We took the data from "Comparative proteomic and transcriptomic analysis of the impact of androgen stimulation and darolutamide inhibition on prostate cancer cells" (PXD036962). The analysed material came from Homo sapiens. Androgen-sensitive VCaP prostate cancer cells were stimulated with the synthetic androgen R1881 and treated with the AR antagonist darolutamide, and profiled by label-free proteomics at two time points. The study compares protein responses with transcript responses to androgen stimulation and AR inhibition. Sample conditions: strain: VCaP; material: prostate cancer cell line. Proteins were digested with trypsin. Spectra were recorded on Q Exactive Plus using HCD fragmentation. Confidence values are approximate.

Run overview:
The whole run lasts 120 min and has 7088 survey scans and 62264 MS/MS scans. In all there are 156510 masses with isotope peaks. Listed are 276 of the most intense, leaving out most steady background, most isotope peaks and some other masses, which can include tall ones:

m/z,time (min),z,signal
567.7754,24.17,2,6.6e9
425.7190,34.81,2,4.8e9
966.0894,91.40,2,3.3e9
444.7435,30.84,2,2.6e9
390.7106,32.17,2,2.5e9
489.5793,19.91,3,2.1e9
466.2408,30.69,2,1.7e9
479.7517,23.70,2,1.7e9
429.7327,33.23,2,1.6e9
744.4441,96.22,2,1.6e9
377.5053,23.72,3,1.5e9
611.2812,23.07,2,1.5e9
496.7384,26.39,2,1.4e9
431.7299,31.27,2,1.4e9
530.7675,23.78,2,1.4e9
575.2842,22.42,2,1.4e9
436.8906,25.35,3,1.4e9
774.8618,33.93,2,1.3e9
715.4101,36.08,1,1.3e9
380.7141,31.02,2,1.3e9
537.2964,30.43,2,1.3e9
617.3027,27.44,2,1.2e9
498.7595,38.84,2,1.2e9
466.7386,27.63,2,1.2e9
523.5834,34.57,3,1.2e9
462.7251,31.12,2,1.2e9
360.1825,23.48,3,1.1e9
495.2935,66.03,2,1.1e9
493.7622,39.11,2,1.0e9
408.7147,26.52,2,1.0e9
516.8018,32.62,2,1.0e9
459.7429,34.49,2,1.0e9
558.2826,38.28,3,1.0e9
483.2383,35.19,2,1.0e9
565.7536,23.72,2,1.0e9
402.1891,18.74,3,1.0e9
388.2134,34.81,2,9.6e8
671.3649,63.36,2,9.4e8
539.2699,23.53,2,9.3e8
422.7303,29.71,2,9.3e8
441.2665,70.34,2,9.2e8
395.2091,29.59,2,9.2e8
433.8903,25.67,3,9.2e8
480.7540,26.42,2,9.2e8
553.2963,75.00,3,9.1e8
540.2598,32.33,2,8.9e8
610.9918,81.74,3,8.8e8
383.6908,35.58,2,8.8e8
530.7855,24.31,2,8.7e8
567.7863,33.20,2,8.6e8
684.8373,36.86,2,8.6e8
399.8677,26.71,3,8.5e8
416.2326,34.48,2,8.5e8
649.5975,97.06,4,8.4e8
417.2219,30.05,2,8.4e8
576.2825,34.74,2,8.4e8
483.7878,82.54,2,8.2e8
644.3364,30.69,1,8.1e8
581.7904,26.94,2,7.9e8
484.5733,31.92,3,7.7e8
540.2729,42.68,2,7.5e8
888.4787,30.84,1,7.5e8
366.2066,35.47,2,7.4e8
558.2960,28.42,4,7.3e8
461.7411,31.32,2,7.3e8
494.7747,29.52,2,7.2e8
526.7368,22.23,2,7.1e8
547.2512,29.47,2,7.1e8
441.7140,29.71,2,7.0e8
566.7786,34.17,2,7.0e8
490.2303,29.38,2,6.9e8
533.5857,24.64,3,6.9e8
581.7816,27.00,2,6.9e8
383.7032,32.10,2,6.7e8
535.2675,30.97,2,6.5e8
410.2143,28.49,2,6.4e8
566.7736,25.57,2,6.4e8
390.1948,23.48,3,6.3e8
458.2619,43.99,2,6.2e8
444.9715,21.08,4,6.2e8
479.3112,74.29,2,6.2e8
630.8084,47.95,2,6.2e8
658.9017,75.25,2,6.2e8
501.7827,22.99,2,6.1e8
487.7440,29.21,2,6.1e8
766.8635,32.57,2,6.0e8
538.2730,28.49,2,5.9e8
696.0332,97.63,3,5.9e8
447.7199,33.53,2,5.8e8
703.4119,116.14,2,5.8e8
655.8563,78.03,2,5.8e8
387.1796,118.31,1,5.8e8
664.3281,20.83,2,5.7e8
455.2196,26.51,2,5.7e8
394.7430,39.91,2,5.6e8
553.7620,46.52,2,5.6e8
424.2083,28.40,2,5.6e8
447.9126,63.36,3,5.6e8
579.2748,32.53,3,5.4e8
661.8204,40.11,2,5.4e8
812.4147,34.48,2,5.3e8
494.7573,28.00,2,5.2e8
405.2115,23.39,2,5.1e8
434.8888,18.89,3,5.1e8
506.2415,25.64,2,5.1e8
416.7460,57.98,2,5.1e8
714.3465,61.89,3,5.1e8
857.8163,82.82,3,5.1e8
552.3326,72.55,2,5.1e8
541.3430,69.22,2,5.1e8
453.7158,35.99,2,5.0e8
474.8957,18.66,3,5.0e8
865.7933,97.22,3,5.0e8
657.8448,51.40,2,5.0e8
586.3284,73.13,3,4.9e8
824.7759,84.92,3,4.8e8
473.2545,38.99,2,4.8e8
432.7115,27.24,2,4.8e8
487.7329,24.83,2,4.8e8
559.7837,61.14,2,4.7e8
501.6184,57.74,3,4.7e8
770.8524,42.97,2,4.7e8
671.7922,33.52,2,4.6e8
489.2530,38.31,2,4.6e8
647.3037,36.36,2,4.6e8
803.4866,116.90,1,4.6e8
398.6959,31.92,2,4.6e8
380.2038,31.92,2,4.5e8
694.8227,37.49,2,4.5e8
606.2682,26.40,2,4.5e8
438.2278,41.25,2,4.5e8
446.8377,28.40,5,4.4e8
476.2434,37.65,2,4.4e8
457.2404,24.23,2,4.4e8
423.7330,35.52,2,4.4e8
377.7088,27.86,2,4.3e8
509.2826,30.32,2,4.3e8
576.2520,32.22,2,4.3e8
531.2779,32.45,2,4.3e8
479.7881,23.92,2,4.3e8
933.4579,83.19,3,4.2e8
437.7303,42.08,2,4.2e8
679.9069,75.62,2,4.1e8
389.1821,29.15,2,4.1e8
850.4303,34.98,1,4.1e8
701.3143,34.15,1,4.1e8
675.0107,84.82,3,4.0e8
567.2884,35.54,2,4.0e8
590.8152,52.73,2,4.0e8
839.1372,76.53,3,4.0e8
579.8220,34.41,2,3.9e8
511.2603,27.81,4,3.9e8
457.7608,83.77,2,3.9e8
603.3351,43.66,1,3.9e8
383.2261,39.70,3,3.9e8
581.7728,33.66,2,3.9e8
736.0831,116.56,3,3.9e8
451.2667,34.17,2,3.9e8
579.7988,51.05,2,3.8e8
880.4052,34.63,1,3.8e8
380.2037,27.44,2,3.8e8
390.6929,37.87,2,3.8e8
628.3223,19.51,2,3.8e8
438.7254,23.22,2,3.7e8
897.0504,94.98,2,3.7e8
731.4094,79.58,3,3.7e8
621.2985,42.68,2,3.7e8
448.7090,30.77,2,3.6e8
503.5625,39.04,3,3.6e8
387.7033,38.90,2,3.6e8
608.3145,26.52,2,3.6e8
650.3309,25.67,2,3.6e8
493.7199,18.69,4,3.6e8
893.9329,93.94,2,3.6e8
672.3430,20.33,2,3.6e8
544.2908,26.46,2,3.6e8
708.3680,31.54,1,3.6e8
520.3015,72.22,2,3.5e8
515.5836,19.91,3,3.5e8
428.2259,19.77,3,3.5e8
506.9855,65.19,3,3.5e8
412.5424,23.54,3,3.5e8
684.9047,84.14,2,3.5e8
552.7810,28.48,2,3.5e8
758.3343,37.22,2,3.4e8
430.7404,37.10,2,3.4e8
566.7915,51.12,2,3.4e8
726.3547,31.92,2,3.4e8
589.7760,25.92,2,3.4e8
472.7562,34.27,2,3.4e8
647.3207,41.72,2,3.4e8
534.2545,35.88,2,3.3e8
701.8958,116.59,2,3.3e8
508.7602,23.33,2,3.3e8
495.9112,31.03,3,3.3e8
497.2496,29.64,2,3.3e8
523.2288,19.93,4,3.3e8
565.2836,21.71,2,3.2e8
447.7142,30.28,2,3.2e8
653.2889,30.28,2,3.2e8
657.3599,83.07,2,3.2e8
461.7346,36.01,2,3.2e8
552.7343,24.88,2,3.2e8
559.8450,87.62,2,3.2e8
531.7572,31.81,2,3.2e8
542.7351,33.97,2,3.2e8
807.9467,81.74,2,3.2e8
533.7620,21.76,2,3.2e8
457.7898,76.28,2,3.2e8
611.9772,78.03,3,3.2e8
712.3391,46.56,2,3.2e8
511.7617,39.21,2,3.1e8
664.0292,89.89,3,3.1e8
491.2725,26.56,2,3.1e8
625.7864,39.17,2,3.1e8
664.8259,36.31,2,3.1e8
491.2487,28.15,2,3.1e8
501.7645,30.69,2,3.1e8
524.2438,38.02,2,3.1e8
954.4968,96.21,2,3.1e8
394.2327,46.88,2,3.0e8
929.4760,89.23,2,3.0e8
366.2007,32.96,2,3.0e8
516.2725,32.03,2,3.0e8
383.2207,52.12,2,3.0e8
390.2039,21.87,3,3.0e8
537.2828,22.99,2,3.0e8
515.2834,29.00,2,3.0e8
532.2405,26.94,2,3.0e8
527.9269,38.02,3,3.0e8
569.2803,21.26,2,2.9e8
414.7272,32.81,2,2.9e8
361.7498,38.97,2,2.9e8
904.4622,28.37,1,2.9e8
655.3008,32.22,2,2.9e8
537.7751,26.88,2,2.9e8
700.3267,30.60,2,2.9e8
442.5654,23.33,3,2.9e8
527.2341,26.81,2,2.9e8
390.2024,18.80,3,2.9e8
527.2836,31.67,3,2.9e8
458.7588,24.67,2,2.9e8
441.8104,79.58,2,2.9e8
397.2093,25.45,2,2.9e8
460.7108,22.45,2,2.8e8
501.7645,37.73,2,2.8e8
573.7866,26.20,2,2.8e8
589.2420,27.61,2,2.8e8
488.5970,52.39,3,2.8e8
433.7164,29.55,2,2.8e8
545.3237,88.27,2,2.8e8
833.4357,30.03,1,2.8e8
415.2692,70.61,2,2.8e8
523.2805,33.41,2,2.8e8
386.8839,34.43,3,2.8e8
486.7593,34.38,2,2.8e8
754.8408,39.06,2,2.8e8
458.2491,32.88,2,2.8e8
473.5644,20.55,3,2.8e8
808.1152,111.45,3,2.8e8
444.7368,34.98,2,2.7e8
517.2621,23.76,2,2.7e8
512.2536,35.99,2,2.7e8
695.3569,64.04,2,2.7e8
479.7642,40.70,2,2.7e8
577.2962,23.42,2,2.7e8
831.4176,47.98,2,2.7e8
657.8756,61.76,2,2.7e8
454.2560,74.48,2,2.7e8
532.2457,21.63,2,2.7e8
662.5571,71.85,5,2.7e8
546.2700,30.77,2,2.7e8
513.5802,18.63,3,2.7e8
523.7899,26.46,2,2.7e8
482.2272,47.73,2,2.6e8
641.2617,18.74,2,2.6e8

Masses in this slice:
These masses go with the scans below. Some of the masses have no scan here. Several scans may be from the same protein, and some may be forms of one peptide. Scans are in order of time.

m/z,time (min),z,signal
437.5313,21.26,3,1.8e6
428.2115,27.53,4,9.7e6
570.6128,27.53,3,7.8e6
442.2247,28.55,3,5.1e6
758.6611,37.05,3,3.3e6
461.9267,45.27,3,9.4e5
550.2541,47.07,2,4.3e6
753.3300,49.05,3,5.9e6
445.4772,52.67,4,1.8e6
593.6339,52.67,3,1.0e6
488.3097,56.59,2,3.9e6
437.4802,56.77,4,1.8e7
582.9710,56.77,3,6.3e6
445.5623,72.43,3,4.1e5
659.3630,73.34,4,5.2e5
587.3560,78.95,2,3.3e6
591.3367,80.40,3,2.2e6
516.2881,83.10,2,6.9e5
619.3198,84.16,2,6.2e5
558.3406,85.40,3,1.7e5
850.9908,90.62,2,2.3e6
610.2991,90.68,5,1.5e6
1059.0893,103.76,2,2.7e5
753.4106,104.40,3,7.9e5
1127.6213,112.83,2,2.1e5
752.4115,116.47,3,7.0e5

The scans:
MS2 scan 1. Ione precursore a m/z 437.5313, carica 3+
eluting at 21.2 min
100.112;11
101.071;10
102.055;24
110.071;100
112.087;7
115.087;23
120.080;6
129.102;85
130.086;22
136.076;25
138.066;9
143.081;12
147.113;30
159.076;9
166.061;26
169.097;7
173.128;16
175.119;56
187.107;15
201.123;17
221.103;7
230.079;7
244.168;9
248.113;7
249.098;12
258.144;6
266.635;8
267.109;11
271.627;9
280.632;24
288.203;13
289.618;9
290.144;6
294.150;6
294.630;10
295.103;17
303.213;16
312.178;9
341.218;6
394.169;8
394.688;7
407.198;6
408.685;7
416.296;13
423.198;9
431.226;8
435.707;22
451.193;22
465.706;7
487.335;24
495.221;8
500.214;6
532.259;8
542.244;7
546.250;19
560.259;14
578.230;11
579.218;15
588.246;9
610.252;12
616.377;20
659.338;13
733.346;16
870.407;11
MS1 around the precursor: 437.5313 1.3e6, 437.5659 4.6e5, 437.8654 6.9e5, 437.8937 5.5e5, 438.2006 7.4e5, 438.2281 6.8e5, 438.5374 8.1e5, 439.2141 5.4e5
Leading candidate: [+27.9949]-HEVGHIDNSM[+15.9949]K
Estimated probability: 80%
Peaks accounted for:
immonium E 102.055
immonium H 110.071
y1-H2O 129.102
y1-NH3 130.086
a1 138.066
y1 147.113
b1 166.061
y4++ 248.113
a2 267.109
y2 294.150
b5++ 294.630
b2 295.103
b3 394.169
b7++ 408.685
a4 423.198
y4-CH4SO 431.226
b4 451.193
b8++ 465.706
y4 495.221
b9-H2O++ 500.214
y5-CH4SO 546.250
a5 560.259
b5 588.246
y5 610.252
y6-CH4SO 659.338

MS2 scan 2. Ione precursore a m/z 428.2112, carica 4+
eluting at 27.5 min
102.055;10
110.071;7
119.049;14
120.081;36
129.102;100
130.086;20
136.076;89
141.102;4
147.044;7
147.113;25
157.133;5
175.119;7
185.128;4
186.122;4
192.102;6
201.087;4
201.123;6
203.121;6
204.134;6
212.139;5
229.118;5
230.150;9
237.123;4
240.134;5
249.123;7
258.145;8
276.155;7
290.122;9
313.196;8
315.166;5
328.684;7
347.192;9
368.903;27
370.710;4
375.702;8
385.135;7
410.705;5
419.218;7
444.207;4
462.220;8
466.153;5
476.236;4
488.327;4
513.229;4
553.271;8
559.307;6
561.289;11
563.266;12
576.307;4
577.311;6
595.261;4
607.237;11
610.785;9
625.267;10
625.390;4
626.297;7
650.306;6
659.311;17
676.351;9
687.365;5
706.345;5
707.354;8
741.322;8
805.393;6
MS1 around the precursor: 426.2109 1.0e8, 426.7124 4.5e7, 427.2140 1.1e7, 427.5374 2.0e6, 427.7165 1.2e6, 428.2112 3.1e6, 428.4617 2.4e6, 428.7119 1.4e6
Leading candidate: YTKPN[+0.9840]GDKELSEAEK
Estimated probability: 98%
Peaks accounted for:
immonium E 102.055
y1-H2O 129.102
y1-NH3 130.086
immonium Y 136.076
y1 147.113
a2 237.123
y2-H2O 258.145
y2 276.155
y3 347.192
internal PN[+0.9840]GD 385.135
y4 476.236
internal PN[+0.9840]GDK 513.229
y10++ 553.271
y5 563.266
y11++ 610.785
y12-H2O++ 650.306
y12++ 659.311
y6 676.351
y7 805.393

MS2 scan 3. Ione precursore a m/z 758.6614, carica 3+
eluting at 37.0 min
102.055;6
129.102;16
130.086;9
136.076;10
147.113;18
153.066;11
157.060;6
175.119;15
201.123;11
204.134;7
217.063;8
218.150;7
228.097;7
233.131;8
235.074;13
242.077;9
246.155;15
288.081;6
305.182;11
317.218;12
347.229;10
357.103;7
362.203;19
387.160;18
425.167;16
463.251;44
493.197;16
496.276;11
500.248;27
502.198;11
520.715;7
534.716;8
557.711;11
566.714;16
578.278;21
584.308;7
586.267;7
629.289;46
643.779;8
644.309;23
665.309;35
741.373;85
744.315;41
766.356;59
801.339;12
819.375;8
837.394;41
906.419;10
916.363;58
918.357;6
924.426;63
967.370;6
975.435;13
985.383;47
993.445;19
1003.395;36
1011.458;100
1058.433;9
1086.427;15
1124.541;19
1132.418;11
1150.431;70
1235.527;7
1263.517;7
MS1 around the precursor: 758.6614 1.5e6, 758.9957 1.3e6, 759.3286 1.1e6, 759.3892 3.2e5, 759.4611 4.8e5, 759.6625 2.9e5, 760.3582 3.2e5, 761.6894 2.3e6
Leading candidate: RDDIEDGDSM[+15.9949]ISSATSDTGSAK
Estimated probability: 99%
Peaks accounted for:
immonium E 102.055
y1-H2O 129.102
y1-NH3 130.086
y1 147.113
y2-NH3 201.123
internal SM[+15.9949]-H2O 217.063
y2 218.150
internal SM[+15.9949] 235.074
internal DGD 288.081
y3 305.182
y4 362.203
b3 387.160
y5 463.251
b9-H2O++ 493.197
b4 500.248
b9++ 502.198
b10-H2O++ 566.714
y6 578.278
b5 629.289
y7 665.309
b6 744.315
y8 766.356
b7 801.339
y9 837.394
y10-H2O 906.419
b8 916.363
y10 924.426
y11-H2O 993.445
b9 1003.395
y11 1011.458
b10-CH4SO 1086.427
y12 1124.541
b10-H2O 1132.418
b10 1150.431
a11 1235.527
b11 1263.517

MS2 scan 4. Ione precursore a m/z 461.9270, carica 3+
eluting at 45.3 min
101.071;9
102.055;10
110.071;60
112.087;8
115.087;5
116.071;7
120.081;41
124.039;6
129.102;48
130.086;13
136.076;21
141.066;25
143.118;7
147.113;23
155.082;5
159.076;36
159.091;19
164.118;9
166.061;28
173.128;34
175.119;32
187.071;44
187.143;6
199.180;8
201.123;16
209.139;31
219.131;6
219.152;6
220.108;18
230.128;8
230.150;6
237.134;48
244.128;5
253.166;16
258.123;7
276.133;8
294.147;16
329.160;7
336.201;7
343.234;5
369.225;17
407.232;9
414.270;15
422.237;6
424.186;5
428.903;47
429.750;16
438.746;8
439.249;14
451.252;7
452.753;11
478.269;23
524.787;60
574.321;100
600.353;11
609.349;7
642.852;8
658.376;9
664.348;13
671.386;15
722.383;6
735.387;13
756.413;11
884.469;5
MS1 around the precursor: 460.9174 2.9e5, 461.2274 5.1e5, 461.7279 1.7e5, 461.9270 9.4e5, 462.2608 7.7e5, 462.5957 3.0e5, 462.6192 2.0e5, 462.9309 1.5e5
Leading candidate: VHVFQFTRPPR
Estimated probability: 99%
Peaks accounted for:
immonium Q 101.071
immonium H 110.071
immonium R-NH3 112.087
immonium F 120.081
y1 175.119
a2 209.139
b2 237.134
b3 336.201
y3 369.225
y10+++ 428.903
y7++ 451.252
y8++ 524.787
y9++ 574.321
y5-NH3 609.349
y10++ 642.852
y6-NH3 756.413
y7-NH3 884.469
Probable co-eluting peptide: GEAWALM[+15.9949]K (2+, m/z 461.23): y1 147.113, b2 187.071, y2 294.147, y3 407.232, y4 478.269, y5 664.348, y6 735.387

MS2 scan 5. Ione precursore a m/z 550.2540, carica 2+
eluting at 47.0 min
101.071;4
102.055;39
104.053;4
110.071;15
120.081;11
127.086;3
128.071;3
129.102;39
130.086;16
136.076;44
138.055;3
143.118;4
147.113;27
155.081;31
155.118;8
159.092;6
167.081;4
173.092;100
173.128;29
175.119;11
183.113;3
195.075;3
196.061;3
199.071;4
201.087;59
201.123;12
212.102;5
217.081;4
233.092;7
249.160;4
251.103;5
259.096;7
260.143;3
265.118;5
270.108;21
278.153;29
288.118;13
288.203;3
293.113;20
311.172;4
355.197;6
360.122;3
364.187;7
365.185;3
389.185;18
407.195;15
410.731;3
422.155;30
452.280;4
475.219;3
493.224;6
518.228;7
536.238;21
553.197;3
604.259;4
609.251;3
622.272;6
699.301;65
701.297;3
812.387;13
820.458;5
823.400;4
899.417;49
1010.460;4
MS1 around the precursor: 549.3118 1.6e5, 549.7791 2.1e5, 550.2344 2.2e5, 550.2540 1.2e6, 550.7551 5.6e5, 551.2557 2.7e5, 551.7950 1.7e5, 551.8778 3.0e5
Leading candidate: AESIYEEMK
Estimated probability: 99%
Peaks accounted for:
immonium E 102.055
immonium M 104.053
y1-H2O 129.102
y1-NH3 130.086
immonium Y 136.076
y1 147.113
a2 173.092
internal SI-CO 173.128
internal SI-H2O 183.113
internal ES-H2O 199.071
b2 201.087
internal SI 201.123
internal ES 217.081
y2-H2O 260.143
internal YE-CO 265.118
b3-H2O 270.108
y2 278.153
b3 288.118
internal YE 293.113
internal SIY 364.187
y3-H2O 389.185
y3 407.195
internal YEE 422.155
y4-H2O 518.228
y4 536.238
internal YEEM 553.197
y5 699.301
y6 812.387
y7 899.417

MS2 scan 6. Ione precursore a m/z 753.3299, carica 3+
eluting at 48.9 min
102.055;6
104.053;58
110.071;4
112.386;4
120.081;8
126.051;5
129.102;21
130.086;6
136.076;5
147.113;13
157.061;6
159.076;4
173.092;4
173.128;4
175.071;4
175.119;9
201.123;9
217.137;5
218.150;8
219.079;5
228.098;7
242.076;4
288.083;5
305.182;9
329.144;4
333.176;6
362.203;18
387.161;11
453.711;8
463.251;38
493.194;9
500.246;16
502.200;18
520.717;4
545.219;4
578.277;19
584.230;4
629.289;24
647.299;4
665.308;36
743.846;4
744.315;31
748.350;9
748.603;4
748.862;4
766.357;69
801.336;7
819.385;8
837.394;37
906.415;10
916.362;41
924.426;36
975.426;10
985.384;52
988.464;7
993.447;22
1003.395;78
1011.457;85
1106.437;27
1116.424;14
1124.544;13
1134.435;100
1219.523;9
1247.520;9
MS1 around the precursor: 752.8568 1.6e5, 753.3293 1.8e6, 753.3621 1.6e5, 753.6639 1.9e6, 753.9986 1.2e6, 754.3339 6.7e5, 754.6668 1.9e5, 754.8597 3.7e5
Compared with scan 3, this peptide measures about 15.99 Da lighter. The peaks in common include that scan's y5, y6, y7, y8, y9, y10, y11 and y12. Moved by the same mass: scan 3's b10 to 1134.435, b11 to 1247.520.
Leading candidate: RDDIEDGDSMISSATSDTGSAK
Estimated probability: 99%
Peaks accounted for:
immonium E 102.055
immonium M 104.053
y1-H2O 129.102
y1-NH3 130.086
y1 147.113
internal SS-H2O 157.061
internal SA 159.076
y4-NH3++ 173.092
internal SS 175.071
y2-NH3 201.123
y2 218.150
internal SM 219.079
internal DGD 288.083
y3 305.182
y4 362.203
b3 387.161
y10-H2O++ 453.711
y5 463.251
b9-H2O++ 493.194
b4 500.246
b9++ 502.200
y6 578.277
b5 629.289
y7-H2O 647.299
y7 665.308
b6 744.315
y8-H2O 748.350
y8 766.357
b7 801.336
y9-H2O 819.385
y9 837.394
y10-H2O 906.415
b8 916.362
y10 924.426
b9-H2O 985.384
y11-H2O 993.447
b9 1003.395
y11 1011.457
a10 1106.437
b10-H2O 1116.424
y12 1124.544
b10 1134.435
a11 1219.523
b11 1247.520

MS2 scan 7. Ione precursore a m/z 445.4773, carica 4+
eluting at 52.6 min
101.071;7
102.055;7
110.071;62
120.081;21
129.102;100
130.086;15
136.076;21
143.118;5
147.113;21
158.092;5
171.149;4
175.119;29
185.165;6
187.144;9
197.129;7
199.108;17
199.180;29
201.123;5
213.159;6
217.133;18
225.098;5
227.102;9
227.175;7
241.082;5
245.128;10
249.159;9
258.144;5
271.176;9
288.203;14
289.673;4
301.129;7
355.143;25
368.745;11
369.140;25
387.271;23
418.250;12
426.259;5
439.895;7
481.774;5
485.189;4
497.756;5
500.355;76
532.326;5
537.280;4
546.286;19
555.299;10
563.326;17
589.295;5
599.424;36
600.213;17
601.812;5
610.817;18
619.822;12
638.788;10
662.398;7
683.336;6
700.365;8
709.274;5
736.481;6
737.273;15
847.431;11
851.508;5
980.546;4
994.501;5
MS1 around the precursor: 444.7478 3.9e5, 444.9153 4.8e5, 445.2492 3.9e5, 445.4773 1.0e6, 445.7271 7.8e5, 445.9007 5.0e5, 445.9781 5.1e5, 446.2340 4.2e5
Leading candidate: LILYHW[+31.9898]THSFSSQK
Estimated probability: 35%
Peaks accounted for:
immonium Q 101.071
immonium H 110.071
immonium F 120.081
y1-H2O 129.102
y1-NH3 130.086
immonium Y 136.076
y1 147.113
a2 199.180
b2 227.175
y2-NH3 258.144
y10++ 638.788
y6 683.336

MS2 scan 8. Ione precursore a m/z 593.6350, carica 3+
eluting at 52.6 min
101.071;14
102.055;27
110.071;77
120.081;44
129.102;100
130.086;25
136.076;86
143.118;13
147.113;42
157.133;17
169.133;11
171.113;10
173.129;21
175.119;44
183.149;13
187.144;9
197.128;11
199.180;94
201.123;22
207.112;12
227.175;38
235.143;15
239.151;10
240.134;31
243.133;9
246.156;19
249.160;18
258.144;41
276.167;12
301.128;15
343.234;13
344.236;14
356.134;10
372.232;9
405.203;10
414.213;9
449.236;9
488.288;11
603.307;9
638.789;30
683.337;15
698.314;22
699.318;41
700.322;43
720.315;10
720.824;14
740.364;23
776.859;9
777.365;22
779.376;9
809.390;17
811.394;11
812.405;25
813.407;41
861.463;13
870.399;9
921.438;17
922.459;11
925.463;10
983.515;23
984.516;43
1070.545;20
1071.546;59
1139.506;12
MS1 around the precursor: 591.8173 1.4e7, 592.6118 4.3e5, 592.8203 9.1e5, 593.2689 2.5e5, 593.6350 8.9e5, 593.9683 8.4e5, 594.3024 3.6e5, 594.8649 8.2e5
Leading candidate: LILYHW[+31.9898]THSFSSQK
Estimated probability: 90%
Peaks accounted for:
immonium Q 101.071
immonium H 110.071
immonium F 120.081
y1-H2O 129.102
y1-NH3 130.086
immonium Y 136.076
y1 147.113
a2 199.180
b2 227.175
y2-NH3 258.144
internal LYH 414.213
y4 449.236
y10++ 638.789
y6 683.337
y11++ 720.315
y12++ 776.859
y8 921.438
y9 1139.506

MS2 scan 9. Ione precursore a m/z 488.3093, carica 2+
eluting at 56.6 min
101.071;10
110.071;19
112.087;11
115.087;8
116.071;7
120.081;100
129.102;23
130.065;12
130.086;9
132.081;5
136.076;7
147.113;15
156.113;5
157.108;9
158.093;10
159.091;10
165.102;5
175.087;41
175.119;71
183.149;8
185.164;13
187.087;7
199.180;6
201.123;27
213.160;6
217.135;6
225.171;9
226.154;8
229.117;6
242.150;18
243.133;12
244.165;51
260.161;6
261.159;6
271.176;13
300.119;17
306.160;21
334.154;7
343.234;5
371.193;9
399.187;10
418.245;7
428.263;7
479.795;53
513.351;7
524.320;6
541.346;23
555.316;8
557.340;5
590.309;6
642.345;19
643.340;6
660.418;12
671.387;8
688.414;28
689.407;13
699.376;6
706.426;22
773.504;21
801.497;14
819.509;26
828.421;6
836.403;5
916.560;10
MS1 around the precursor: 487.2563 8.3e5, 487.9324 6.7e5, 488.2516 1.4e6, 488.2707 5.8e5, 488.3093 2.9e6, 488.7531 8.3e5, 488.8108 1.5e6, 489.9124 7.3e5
Leading candidate: RLSAIFLR
Estimated probability: 99%
Peaks accounted for:
immonium R-NH3 112.087
immonium F 120.081
y1-H2O 157.108
y1-NH3 158.093
y1 175.119
internal LS 201.123
internal IF 261.159
b5++ 271.176
y3-NH3 418.245
b4 428.263
precursor-NH3++ 479.795
a5 513.351
b5-NH3 524.320
b5 541.346
a6 660.418
b6-NH3 671.387
b6 688.414
y6 706.426
a7 773.504
b7 801.497
y7 819.509

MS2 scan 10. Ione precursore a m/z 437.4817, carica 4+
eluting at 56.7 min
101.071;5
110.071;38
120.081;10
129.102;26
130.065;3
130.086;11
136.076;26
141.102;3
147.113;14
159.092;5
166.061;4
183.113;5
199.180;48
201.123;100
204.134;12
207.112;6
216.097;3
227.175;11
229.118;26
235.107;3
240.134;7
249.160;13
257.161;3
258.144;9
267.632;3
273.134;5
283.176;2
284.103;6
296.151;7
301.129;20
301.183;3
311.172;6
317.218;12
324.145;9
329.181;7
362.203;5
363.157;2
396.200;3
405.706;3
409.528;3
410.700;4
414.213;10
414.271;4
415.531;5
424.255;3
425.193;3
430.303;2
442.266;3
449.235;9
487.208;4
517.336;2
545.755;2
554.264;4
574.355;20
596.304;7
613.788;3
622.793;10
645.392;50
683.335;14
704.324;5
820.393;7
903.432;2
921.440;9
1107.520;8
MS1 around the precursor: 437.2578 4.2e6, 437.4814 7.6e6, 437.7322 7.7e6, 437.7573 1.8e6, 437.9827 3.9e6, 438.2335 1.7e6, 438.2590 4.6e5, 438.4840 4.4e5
Relative to scan 8, this peptide measures about 31.99 Da lighter. Shared peaks include that scan's b2, y1, y4, y6 and y8. Shifted by that mass, divided by the ion's charge: scan 8's y9 to 1107.520, y10++ to 622.793, y11++ to 704.324.
Leading candidate: LILYHWTHSFSSQK
Estimated probability: 99%
Peaks accounted for:
immonium Q 101.071
immonium H 110.071
immonium F 120.081
y1-H2O 129.102
y1-NH3 130.086
immonium Y 136.076
y1 147.113
immonium W 159.092
a2 199.180
b2 227.175
y2-H2O 257.161
y2-NH3 258.144
y3 362.203
y7++ 410.700
internal LYH 414.213
y10+++ 415.531
internal HWT 425.193
y4 449.235
internal YHW 487.208
y9-NH3++ 545.755
y9++ 554.264
y5 596.304
y10-H2O++ 613.788
y10++ 622.793
y6 683.335
y11++ 704.324
y7 820.393
y8-H2O 903.432
y8 921.440
y9 1107.520

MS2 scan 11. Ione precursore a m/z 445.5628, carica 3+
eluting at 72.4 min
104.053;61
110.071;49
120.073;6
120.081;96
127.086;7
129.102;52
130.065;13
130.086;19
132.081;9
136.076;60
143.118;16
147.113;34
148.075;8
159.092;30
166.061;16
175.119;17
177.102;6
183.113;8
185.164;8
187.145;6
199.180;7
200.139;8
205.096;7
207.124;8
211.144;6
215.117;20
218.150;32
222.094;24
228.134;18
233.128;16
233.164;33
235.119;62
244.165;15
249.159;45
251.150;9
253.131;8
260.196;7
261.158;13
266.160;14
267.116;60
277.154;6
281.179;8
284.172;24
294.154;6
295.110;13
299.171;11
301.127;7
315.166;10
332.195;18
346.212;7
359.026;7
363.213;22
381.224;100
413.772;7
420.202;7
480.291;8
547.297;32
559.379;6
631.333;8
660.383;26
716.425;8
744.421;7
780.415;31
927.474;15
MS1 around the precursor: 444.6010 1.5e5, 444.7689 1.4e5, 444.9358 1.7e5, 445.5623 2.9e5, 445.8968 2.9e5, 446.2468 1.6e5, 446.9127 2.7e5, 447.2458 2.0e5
Leading candidate: MYIFGGWVPHK
Estimated probability: 99%
Peaks accounted for:
immonium M 104.053
immonium H 110.071
immonium F 120.081
y1-H2O 129.102
y1-NH3 130.086
immonium Y 136.076
y1 147.113
immonium W 159.092
internal FG-CO 177.102
internal FG 205.096
internal PH-CO 207.124
internal IF-CO 233.164
internal PH 235.119
internal YI-CO 249.159
internal IF 261.158
y2-H2O 266.160
a2 267.116
internal YI 277.154
y2 284.172
b2 295.110
internal GGW 301.127
y3-H2O 363.213
y3 381.224
y4 480.291
y7 780.415
y8 927.474

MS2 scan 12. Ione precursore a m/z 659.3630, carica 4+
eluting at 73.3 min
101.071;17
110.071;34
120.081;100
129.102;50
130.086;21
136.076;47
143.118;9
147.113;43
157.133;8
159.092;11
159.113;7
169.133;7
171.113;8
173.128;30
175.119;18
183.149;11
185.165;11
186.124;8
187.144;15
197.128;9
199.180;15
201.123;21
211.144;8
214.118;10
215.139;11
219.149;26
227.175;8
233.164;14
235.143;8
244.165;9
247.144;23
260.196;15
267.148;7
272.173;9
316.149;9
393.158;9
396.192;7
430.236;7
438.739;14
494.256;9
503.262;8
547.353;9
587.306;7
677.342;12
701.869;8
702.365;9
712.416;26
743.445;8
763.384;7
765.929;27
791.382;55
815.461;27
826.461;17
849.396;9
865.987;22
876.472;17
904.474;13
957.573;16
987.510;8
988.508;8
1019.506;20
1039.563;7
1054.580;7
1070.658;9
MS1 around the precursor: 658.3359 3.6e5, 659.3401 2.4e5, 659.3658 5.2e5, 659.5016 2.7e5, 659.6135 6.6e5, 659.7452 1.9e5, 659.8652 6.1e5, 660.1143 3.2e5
Leading candidate: FFRPENITVSSRPSVEQLSSLIK
Estimated probability: 90%
Peaks accounted for:
immonium Q 101.071
immonium F 120.081
y1-H2O 129.102
y1-NH3 130.086
y1 147.113
y3++ 187.144
y2 260.196
a2 267.148
internal SVE 316.149
b6++ 396.192
b8-H2O++ 494.256
b8++ 503.262
b10-H2O++ 587.306
b5 677.342
a6 763.384
y14++ 765.929
b6 791.382
y15++ 815.461
y16++ 865.987
a7 876.472
b7 904.474
b8-H2O 987.510
b8-H2O iso1 988.508

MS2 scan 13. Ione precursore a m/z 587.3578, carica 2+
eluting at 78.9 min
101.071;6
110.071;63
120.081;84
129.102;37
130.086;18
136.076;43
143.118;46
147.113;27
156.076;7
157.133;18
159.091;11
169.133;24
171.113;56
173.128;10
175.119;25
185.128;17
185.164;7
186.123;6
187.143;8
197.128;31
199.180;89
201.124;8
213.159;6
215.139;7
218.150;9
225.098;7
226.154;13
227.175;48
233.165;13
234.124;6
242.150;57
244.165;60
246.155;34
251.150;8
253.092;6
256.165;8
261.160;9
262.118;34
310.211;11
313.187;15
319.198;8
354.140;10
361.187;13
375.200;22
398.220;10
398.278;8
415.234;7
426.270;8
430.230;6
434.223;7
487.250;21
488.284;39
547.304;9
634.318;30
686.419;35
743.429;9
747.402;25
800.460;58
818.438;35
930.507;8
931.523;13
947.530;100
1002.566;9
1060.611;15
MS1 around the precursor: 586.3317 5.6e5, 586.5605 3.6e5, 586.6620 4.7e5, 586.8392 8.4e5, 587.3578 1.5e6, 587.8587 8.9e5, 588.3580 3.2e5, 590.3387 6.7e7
Leading candidate: ILFNVVLEAR
Estimated probability: 90%
Peaks accounted for:
immonium F 120.081
y1 175.119
a2 199.180
b2 227.175
y2 246.155
internal NVV 313.187
internal FNV 361.187
y3 375.200
b4 488.284
b6 686.419
y7 800.460
y8-NH3 930.507
y8 947.530
y9 1060.611
Probable co-eluting peptide: GLALALFGGEPK (2+, m/z 586.84): y1 147.113, b2 171.113, b3 242.150, y2 244.165, b5 426.270, y4 430.230, y5 487.250, y6 634.318, y7 747.402, y8 818.438, y9 931.523

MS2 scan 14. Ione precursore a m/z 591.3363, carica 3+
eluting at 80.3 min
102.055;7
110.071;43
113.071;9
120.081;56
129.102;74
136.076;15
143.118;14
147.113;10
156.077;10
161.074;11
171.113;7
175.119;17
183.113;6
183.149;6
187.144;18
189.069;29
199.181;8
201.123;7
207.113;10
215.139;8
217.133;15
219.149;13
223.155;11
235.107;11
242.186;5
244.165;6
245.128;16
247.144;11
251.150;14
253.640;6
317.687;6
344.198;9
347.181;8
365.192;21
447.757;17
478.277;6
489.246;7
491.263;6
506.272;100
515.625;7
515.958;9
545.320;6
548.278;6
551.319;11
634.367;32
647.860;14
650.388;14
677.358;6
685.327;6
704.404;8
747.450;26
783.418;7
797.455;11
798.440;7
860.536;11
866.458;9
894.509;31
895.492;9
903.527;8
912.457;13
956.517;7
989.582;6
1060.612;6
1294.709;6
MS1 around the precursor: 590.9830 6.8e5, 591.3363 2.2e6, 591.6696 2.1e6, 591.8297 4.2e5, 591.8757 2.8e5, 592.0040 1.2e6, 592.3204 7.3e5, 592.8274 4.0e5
Leading candidate: LNHLSFAELLKPFSR
Estimated probability: 99%
Peaks accounted for:
immonium E 102.055
immonium H 110.071
immonium F 120.081
y1 175.119
internal LS-H2O 183.113
internal LS 201.123
internal SF-CO 207.113
internal PF-CO 217.133
internal HL-CO 223.155
internal SF 235.107
internal LK 242.186
internal PF 245.128
internal HL 251.150
y4++ 253.640
y5++ 317.687
b3-H2O 347.181
b3 365.192
b4 478.277
y4-NH3 489.246
y4 506.272
y13+++ 515.625
y13+++ iso1 515.958
b5-NH3 548.278
y5 634.367
y11++ 647.860
y12++ 704.404
y6 747.450
b7 783.418
y7 860.536
b8 912.457
y8 989.582
y9 1060.612
y11 1294.709

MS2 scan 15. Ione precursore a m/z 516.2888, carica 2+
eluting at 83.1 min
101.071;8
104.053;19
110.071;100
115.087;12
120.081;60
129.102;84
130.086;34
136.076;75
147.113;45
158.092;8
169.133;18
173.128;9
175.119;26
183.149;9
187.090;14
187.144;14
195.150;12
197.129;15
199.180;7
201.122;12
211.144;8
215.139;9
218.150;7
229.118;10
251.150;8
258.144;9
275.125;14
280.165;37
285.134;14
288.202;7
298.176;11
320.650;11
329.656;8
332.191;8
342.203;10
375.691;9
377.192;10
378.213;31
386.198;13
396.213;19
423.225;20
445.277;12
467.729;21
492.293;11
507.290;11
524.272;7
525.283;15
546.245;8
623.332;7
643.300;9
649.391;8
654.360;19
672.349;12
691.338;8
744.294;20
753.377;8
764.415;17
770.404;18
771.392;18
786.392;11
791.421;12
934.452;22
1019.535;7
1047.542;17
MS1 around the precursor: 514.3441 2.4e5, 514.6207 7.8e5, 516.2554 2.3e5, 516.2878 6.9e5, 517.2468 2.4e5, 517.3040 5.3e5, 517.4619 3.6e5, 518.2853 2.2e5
Leading candidate: [+27.9949]-VLHFFNVK
Estimated probability: 80%
Peaks accounted for:
immonium H 110.071
immonium F 120.081
y1-H2O 129.102
y1-NH3 130.086
y1 147.113
b3 378.213
y6++ 396.213
y4 507.290
b4 525.283
internal HFFN 546.245
y5 654.360
b5 672.349
b6 786.392
y6 791.421

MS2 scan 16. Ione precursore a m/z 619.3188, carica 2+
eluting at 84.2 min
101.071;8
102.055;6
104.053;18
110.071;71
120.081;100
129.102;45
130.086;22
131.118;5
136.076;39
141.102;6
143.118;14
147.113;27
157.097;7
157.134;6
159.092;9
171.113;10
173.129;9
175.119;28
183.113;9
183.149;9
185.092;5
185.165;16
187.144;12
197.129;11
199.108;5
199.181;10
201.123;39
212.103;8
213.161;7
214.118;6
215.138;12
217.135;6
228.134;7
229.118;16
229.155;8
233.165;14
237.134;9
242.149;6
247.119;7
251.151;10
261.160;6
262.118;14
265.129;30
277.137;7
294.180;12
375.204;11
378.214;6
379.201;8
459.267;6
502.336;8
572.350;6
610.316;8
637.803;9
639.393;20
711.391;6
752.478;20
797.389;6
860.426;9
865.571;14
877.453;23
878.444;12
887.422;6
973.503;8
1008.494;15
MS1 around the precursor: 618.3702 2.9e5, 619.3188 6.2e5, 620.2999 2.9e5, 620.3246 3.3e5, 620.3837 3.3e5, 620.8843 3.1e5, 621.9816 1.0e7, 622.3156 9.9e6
Leading candidate: [+27.9949]-VHLNTFGFFK
Estimated probability: 85%
Peaks accounted for:
immonium H 110.071
immonium F 120.081
y1-H2O 129.102
y1-NH3 130.086
y1 147.113
a2 237.134
b2-H2O 247.119
b2 265.129
y2 294.180
b3 378.214
precursor-H2O++ 610.316
b7 797.389
y7 860.426
y8 973.503

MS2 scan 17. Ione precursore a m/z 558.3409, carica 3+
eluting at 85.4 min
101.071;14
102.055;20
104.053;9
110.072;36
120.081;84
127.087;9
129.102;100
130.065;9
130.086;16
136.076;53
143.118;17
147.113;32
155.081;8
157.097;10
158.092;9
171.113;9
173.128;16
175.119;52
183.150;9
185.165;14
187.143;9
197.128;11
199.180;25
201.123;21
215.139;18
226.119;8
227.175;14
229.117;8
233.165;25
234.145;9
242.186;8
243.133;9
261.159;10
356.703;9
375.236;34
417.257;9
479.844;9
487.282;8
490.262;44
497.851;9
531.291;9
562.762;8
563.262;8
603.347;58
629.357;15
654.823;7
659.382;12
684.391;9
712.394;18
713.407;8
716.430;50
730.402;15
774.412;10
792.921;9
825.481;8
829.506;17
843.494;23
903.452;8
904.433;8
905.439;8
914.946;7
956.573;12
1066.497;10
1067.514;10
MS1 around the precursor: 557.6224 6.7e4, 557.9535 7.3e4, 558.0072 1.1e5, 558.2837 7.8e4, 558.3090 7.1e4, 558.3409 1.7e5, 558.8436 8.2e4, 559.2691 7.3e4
Leading candidate: KQSVSVTLLILDISR at M+1
Estimated probability: 99%
Peaks accounted for:
immonium Q 101.071
b2-H2O++ 120.081
y1-NH3 158.092
y1 175.119
b7-H2O++ 356.703
y3 375.236
y4 490.262
y5 603.347
b6 629.357
b7-H2O 712.394
y6 716.430
b7 730.402
b8-H2O 825.481
y7 829.506
b8 843.494
b9 956.573

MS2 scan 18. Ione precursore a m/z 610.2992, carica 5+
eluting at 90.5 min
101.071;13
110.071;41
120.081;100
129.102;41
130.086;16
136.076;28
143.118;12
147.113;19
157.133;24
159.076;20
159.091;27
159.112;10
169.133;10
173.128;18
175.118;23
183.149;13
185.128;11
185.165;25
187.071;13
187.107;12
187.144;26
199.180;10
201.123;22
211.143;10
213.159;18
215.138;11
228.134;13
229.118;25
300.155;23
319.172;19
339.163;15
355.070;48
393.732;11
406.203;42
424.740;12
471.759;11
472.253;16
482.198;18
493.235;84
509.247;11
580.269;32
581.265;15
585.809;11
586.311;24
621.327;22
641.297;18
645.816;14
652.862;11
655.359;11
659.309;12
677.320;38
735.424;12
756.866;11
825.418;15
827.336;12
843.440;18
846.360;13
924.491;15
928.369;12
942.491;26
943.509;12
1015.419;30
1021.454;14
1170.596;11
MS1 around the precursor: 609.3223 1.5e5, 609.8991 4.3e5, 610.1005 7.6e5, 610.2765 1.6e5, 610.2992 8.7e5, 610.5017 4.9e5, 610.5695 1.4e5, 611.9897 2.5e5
Leading candidate: KHEFLTSVLDALSTDMVHAASDPSSSSGR at M+2
Estimated probability: 90%
Peaks accounted for:
immonium H 110.071
immonium F 120.081
internal AL-CO 157.133
internal AS 159.076
internal SV-CO 159.112
internal LS-CO 173.128
y1 175.118
internal AL 185.128
internal VL-CO 185.165
internal DA 187.071
internal SV 187.107
internal LT-CO 187.144
internal LS 201.123
internal VL 213.159
internal LT 215.138
internal LD 229.118
internal LDA 300.155
y3 319.172
y7++ 339.163
y4 406.203
b8++ 471.759
y5 493.235
y6 580.269
b10++ 585.809
b10++ iso1 586.311
b11++ 621.327
b5 655.359
y7-H2O 659.309
y7 677.320
b7-H2O 825.418
b7 843.440
y17++ 846.360
b8-H2O 924.491
b8 942.491
y11 1021.454
b10 1170.596

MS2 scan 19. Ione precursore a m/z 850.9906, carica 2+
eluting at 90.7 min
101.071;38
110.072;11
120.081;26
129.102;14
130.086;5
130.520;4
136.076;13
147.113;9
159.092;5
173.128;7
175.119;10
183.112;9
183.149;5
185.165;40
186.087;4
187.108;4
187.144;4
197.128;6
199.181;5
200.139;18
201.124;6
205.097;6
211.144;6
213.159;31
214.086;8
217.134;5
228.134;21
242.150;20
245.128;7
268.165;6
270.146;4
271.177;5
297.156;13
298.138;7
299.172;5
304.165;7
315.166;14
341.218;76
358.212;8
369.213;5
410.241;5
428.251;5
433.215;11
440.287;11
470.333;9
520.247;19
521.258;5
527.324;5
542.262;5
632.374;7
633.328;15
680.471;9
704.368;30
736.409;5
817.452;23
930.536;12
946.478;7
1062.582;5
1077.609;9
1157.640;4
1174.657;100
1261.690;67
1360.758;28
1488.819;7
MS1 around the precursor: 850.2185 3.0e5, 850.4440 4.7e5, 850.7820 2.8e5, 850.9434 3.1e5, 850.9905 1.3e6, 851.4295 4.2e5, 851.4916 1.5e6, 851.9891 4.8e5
Leading candidate: VIQVSPFLLALSGNSR
Estimated probability: 99%
Peaks accounted for:
immonium Q 101.071
immonium F 120.081
internal LS-CO 173.128
y1 175.119
internal LS-H2O 183.112
a2 185.165
internal VS 187.108
internal QV-CO 200.139
internal LS 201.124
b2 213.159
internal PF-CO 217.134
internal QV 228.134
internal IQ 242.150
internal PF 245.128
internal QVS-H2O 297.156
internal QVS 315.166
b3 341.218
internal PFL 358.212
internal IQVS 428.251
y4 433.215
b4 440.287
y5 520.247
b5 527.324
y6 633.328
y7 704.368
y8 817.452
y9 930.536
y10 1077.609
y11-NH3 1157.640
y11 1174.657
y12 1261.690
y13 1360.758
y14 1488.819

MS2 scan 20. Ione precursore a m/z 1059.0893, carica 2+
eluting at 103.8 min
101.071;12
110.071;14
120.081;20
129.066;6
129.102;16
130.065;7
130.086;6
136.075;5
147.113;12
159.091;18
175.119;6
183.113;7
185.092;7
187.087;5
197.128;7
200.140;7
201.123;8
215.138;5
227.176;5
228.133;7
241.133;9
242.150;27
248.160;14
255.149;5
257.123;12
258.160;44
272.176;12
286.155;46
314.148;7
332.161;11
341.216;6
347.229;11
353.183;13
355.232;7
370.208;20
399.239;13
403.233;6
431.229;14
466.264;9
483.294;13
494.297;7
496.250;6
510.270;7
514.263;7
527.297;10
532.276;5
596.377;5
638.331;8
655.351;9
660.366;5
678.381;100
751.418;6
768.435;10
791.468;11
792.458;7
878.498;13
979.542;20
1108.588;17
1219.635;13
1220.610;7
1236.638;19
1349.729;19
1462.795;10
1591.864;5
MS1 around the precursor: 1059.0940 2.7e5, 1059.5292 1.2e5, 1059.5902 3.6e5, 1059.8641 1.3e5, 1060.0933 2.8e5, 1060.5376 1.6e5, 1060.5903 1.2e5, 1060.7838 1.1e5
Leading candidate: WVLQQLIQETSLPSFVTK
Estimated probability: 99%
Peaks accounted for:
immonium Q 101.071
immonium F 120.081
y1-H2O 129.102
y1-NH3 130.086
y1 147.113
immonium W 159.091
internal SL-H2O 183.113
internal PS 185.092
internal SL 201.123
internal LI 227.176
internal LQ 242.150
y2 248.160
internal QQ 257.123
a2 258.160
b2 286.155
internal PSF-H2O 314.148
internal PSF 332.161
internal VLQ 341.216
y3 347.229
internal QLI 355.232
internal LQQ 370.208
b3 399.239
internal PSFV 431.229
internal LQQL 483.294
y4 494.297
b4-NH3 510.270
b4 527.297
internal PSFVT 532.276
b5-NH3 638.331
b5 655.351
y6-H2O 660.366
y6 678.381
b6-NH3 751.418
b6 768.435
y7 791.468
y8 878.498
y9 979.542
y10 1108.588
y11 1236.638
y12 1349.729

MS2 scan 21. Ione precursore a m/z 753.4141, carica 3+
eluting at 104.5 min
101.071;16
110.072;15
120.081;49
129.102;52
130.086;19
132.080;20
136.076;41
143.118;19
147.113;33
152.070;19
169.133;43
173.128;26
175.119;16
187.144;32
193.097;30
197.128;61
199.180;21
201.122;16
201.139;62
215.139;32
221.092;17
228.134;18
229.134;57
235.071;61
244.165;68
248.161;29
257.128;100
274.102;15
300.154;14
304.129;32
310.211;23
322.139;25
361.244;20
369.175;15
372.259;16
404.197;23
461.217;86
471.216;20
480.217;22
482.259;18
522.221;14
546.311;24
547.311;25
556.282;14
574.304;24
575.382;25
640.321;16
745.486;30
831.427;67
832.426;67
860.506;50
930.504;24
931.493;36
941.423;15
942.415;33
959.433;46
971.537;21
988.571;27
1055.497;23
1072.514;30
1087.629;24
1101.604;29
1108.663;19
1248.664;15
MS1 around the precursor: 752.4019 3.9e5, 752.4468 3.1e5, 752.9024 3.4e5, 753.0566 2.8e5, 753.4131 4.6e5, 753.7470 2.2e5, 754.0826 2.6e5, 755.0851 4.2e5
Leading candidate: QLNHFW[+3.9949]EIVVQDGITLITK
Estimated probability: 85%
Peaks accounted for:
a1 101.071
immonium H 110.072
immonium F 120.081
y1-H2O 129.102
y1-NH3 130.086
y1 147.113
y2 248.161
y3 361.244
b7-H2O++ 471.216
b7++ 480.217
y5 575.382
b5 640.321
y7 745.486
y8 860.506
b7-H2O 941.423
b7-NH3 942.415
b7 959.433
y9-NH3 971.537
y9 988.571
b8-NH3 1055.497
b8 1072.514
y10 1087.629

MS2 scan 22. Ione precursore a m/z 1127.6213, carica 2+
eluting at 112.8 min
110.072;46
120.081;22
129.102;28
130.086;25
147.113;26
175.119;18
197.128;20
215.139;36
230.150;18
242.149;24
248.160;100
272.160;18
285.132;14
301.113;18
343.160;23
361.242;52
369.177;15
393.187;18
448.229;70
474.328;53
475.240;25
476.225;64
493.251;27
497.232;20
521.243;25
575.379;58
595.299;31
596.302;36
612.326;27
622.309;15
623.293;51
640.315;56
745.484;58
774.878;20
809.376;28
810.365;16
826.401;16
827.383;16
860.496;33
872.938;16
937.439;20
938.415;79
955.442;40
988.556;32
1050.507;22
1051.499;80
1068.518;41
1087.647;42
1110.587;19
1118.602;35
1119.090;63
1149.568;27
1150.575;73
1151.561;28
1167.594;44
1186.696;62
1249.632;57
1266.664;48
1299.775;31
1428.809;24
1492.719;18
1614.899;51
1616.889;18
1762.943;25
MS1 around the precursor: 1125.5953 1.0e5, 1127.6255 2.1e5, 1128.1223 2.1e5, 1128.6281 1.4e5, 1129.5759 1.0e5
Compared with scan 21, the neutral mass is about 3.99 Da lighter. Recurring here: scan 21's y1, y2, y3, y5, y7, y8, y9 and y10. Shifted by that mass: that scan's b7 to 955.442, b8 to 1068.518.
Leading candidate: QLNHFWEIVVQDGITLITK
Estimated probability: 99%
Peaks accounted for:
immonium H 110.072
immonium F 120.081
y1-H2O 129.102
y1-NH3 130.086
y1 147.113
internal IT-H2O 197.128
internal IT 215.139
y2-H2O 230.150
b2 242.149
y2 248.160
internal GIT 272.160
internal HF 285.132
internal QDG 301.113
internal VQD 343.160
y3 361.242
y4 474.328
b4-H2O 475.240
b4-NH3 476.225
b4 493.251
y5 575.379
a5 612.326
b5-H2O 622.309
b5-NH3 623.293
b5 640.315
y7 745.484
b13-H2O++ 774.878
b6-NH3 809.376
b6 826.401
y8 860.496
b7-H2O 937.439
b7-NH3 938.415
b7 955.442
y9 988.556
b8-H2O 1050.507
b8-NH3 1051.499
b8 1068.518
y10 1087.647
precursor-H2O++ 1118.602
precursor-NH3++ 1119.090
b9-H2O 1149.568
b9-NH3 1150.575
b9 1167.594
y11 1186.696
b10-NH3 1249.632
b10 1266.664
y12 1299.775
y13 1428.809
b12-NH3 1492.719
y14 1614.899

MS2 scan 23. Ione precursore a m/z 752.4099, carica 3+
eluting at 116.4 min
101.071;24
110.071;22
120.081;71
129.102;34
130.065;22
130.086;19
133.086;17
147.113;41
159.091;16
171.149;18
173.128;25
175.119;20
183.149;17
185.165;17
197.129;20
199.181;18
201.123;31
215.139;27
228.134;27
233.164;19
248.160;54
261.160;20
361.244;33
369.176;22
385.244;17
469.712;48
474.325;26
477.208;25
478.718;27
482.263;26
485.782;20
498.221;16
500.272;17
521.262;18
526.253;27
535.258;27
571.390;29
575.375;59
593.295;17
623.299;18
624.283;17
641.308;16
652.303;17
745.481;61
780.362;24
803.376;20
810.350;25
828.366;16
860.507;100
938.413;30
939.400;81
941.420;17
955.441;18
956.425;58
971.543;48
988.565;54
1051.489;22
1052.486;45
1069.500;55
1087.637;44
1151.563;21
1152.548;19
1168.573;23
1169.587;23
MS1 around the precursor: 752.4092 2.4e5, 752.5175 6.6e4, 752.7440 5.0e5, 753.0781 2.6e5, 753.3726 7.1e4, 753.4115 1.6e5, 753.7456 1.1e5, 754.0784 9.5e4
Compared with scan 22, the neutral mass is about 0.98 Da heavier. The peaks in common include scan 22's y2, y3, y4, y5, y7, y8, y9 and y10. Moved by the same mass: scan 22's b5 to 641.308, b7 to 956.425, b8 to 1069.500, b9 to 1168.573.
Leading candidate: QLN[+0.9840]HFWEIVVQDGITLITK
Estimated probability: 98%
Peaks accounted for:
a1 101.071
immonium H 110.071
immonium F 120.081
y1-H2O 129.102
y1-NH3 130.086
y1 147.113
immonium W 159.091
internal IT-H2O 197.129
internal IT 215.139
internal VQ 228.134
y2 248.160
y3 361.244
internal GITL 385.244
b7-H2O++ 469.712
y4 474.325
b4-NH3 477.208
b7++ 478.718
y9-H2O++ 485.782
b8-H2O++ 526.253
b8++ 535.258
y5 575.375
b5-NH3 624.283
b5 641.308
y7 745.481
b6-NH3 810.350
y8 860.507
b7-H2O 938.413
b7-NH3 939.400
b7 956.425
y9-NH3 971.543
y9 988.565
b8-H2O 1051.489
b8-NH3 1052.486
b8 1069.500
y10 1087.637
b9 1168.573

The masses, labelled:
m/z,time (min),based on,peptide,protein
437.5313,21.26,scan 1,[+27.9949]-HEVGHIDNSM[+15.9949]K (uncertain),"ERGIC1, if the peptide is right"
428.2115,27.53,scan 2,YTKPN[+0.9840]GDKELSEAEK,OGA
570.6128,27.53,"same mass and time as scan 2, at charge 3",YTKPN[+0.9840]GDKELSEAEK,OGA
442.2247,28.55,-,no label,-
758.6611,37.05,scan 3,RDDIEDGDSM[+15.9949]ISSATSDTGSAK,PBRM1
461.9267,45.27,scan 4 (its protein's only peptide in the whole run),VHVFQFTRPPR,ENTPD6 (rests on one peptide)
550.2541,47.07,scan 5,AESIYEEMK,TRAPPC8
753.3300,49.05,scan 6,RDDIEDGDSMISSATSDTGSAK,PBRM1
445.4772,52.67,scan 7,LILYHW[+31.9898]THSFSSQK (only a guess),"GDAP1, if the peptide is right"
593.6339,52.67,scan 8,LILYHW[+31.9898]THSFSSQK,GDAP1
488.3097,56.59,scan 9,RLSAIFLR,PBRM1
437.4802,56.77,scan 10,LILYHWTHSFSSQK,GDAP1
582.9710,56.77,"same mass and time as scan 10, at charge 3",LILYHWTHSFSSQK,GDAP1
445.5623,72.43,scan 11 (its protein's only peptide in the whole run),MYIFGGWVPHK,HCFC2 (rests on one peptide)
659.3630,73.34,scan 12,FFRPENITVSSRPSVEQLSSLIK,TRAPPC8
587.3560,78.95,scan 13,ILFNVVLEAR,PBRM1
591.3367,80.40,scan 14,LNHLSFAELLKPFSR,TRAPPC8
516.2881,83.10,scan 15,[+27.9949]-VLHFFNVK (uncertain),"SEC24D, if the peptide is right"
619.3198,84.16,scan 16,[+27.9949]-VHLNTFGFFK,GPR107
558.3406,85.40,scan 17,KQSVSVTLLILDISR at M+1,GPR107
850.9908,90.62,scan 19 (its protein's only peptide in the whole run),VIQVSPFLLALSGNSR,RPP14 (rests on one peptide)
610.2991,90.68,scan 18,KHEFLTSVLDALSTDMVHAASDPSSSSGR at M+2,SMOC2
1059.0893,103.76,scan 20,WVLQQLIQETSLPSFVTK,PTAR1
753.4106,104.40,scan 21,QLNHFW[+3.9949]EIVVQDGITLITK,XRCC5
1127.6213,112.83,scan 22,QLNHFWEIVVQDGITLITK,XRCC5
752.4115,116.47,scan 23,QLN[+0.9840]HFWEIVVQDGITLITK,XRCC5

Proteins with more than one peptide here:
- Scans 3, 6, 9 and 13: 3 peptides of Protein polybromo-1 (PBRM1, Q86U86). These scans cover residues 490-511, 525-534 and 679-686 of its 1689 residues.
- Scans 5, 12 and 14: 3 peptides of Trafficking protein particle complex subunit 8 (TRAPPC8, Q9Y2L5). These scans cover residues 34-48, 207-215 and 1289-1311 of its 1435 residues.
- Scans 16 and 17: 2 peptides of Protein GPR107 (GPR107, Q5VW38). These scans cover residues 54-63 and 113-127 of its 600 residues.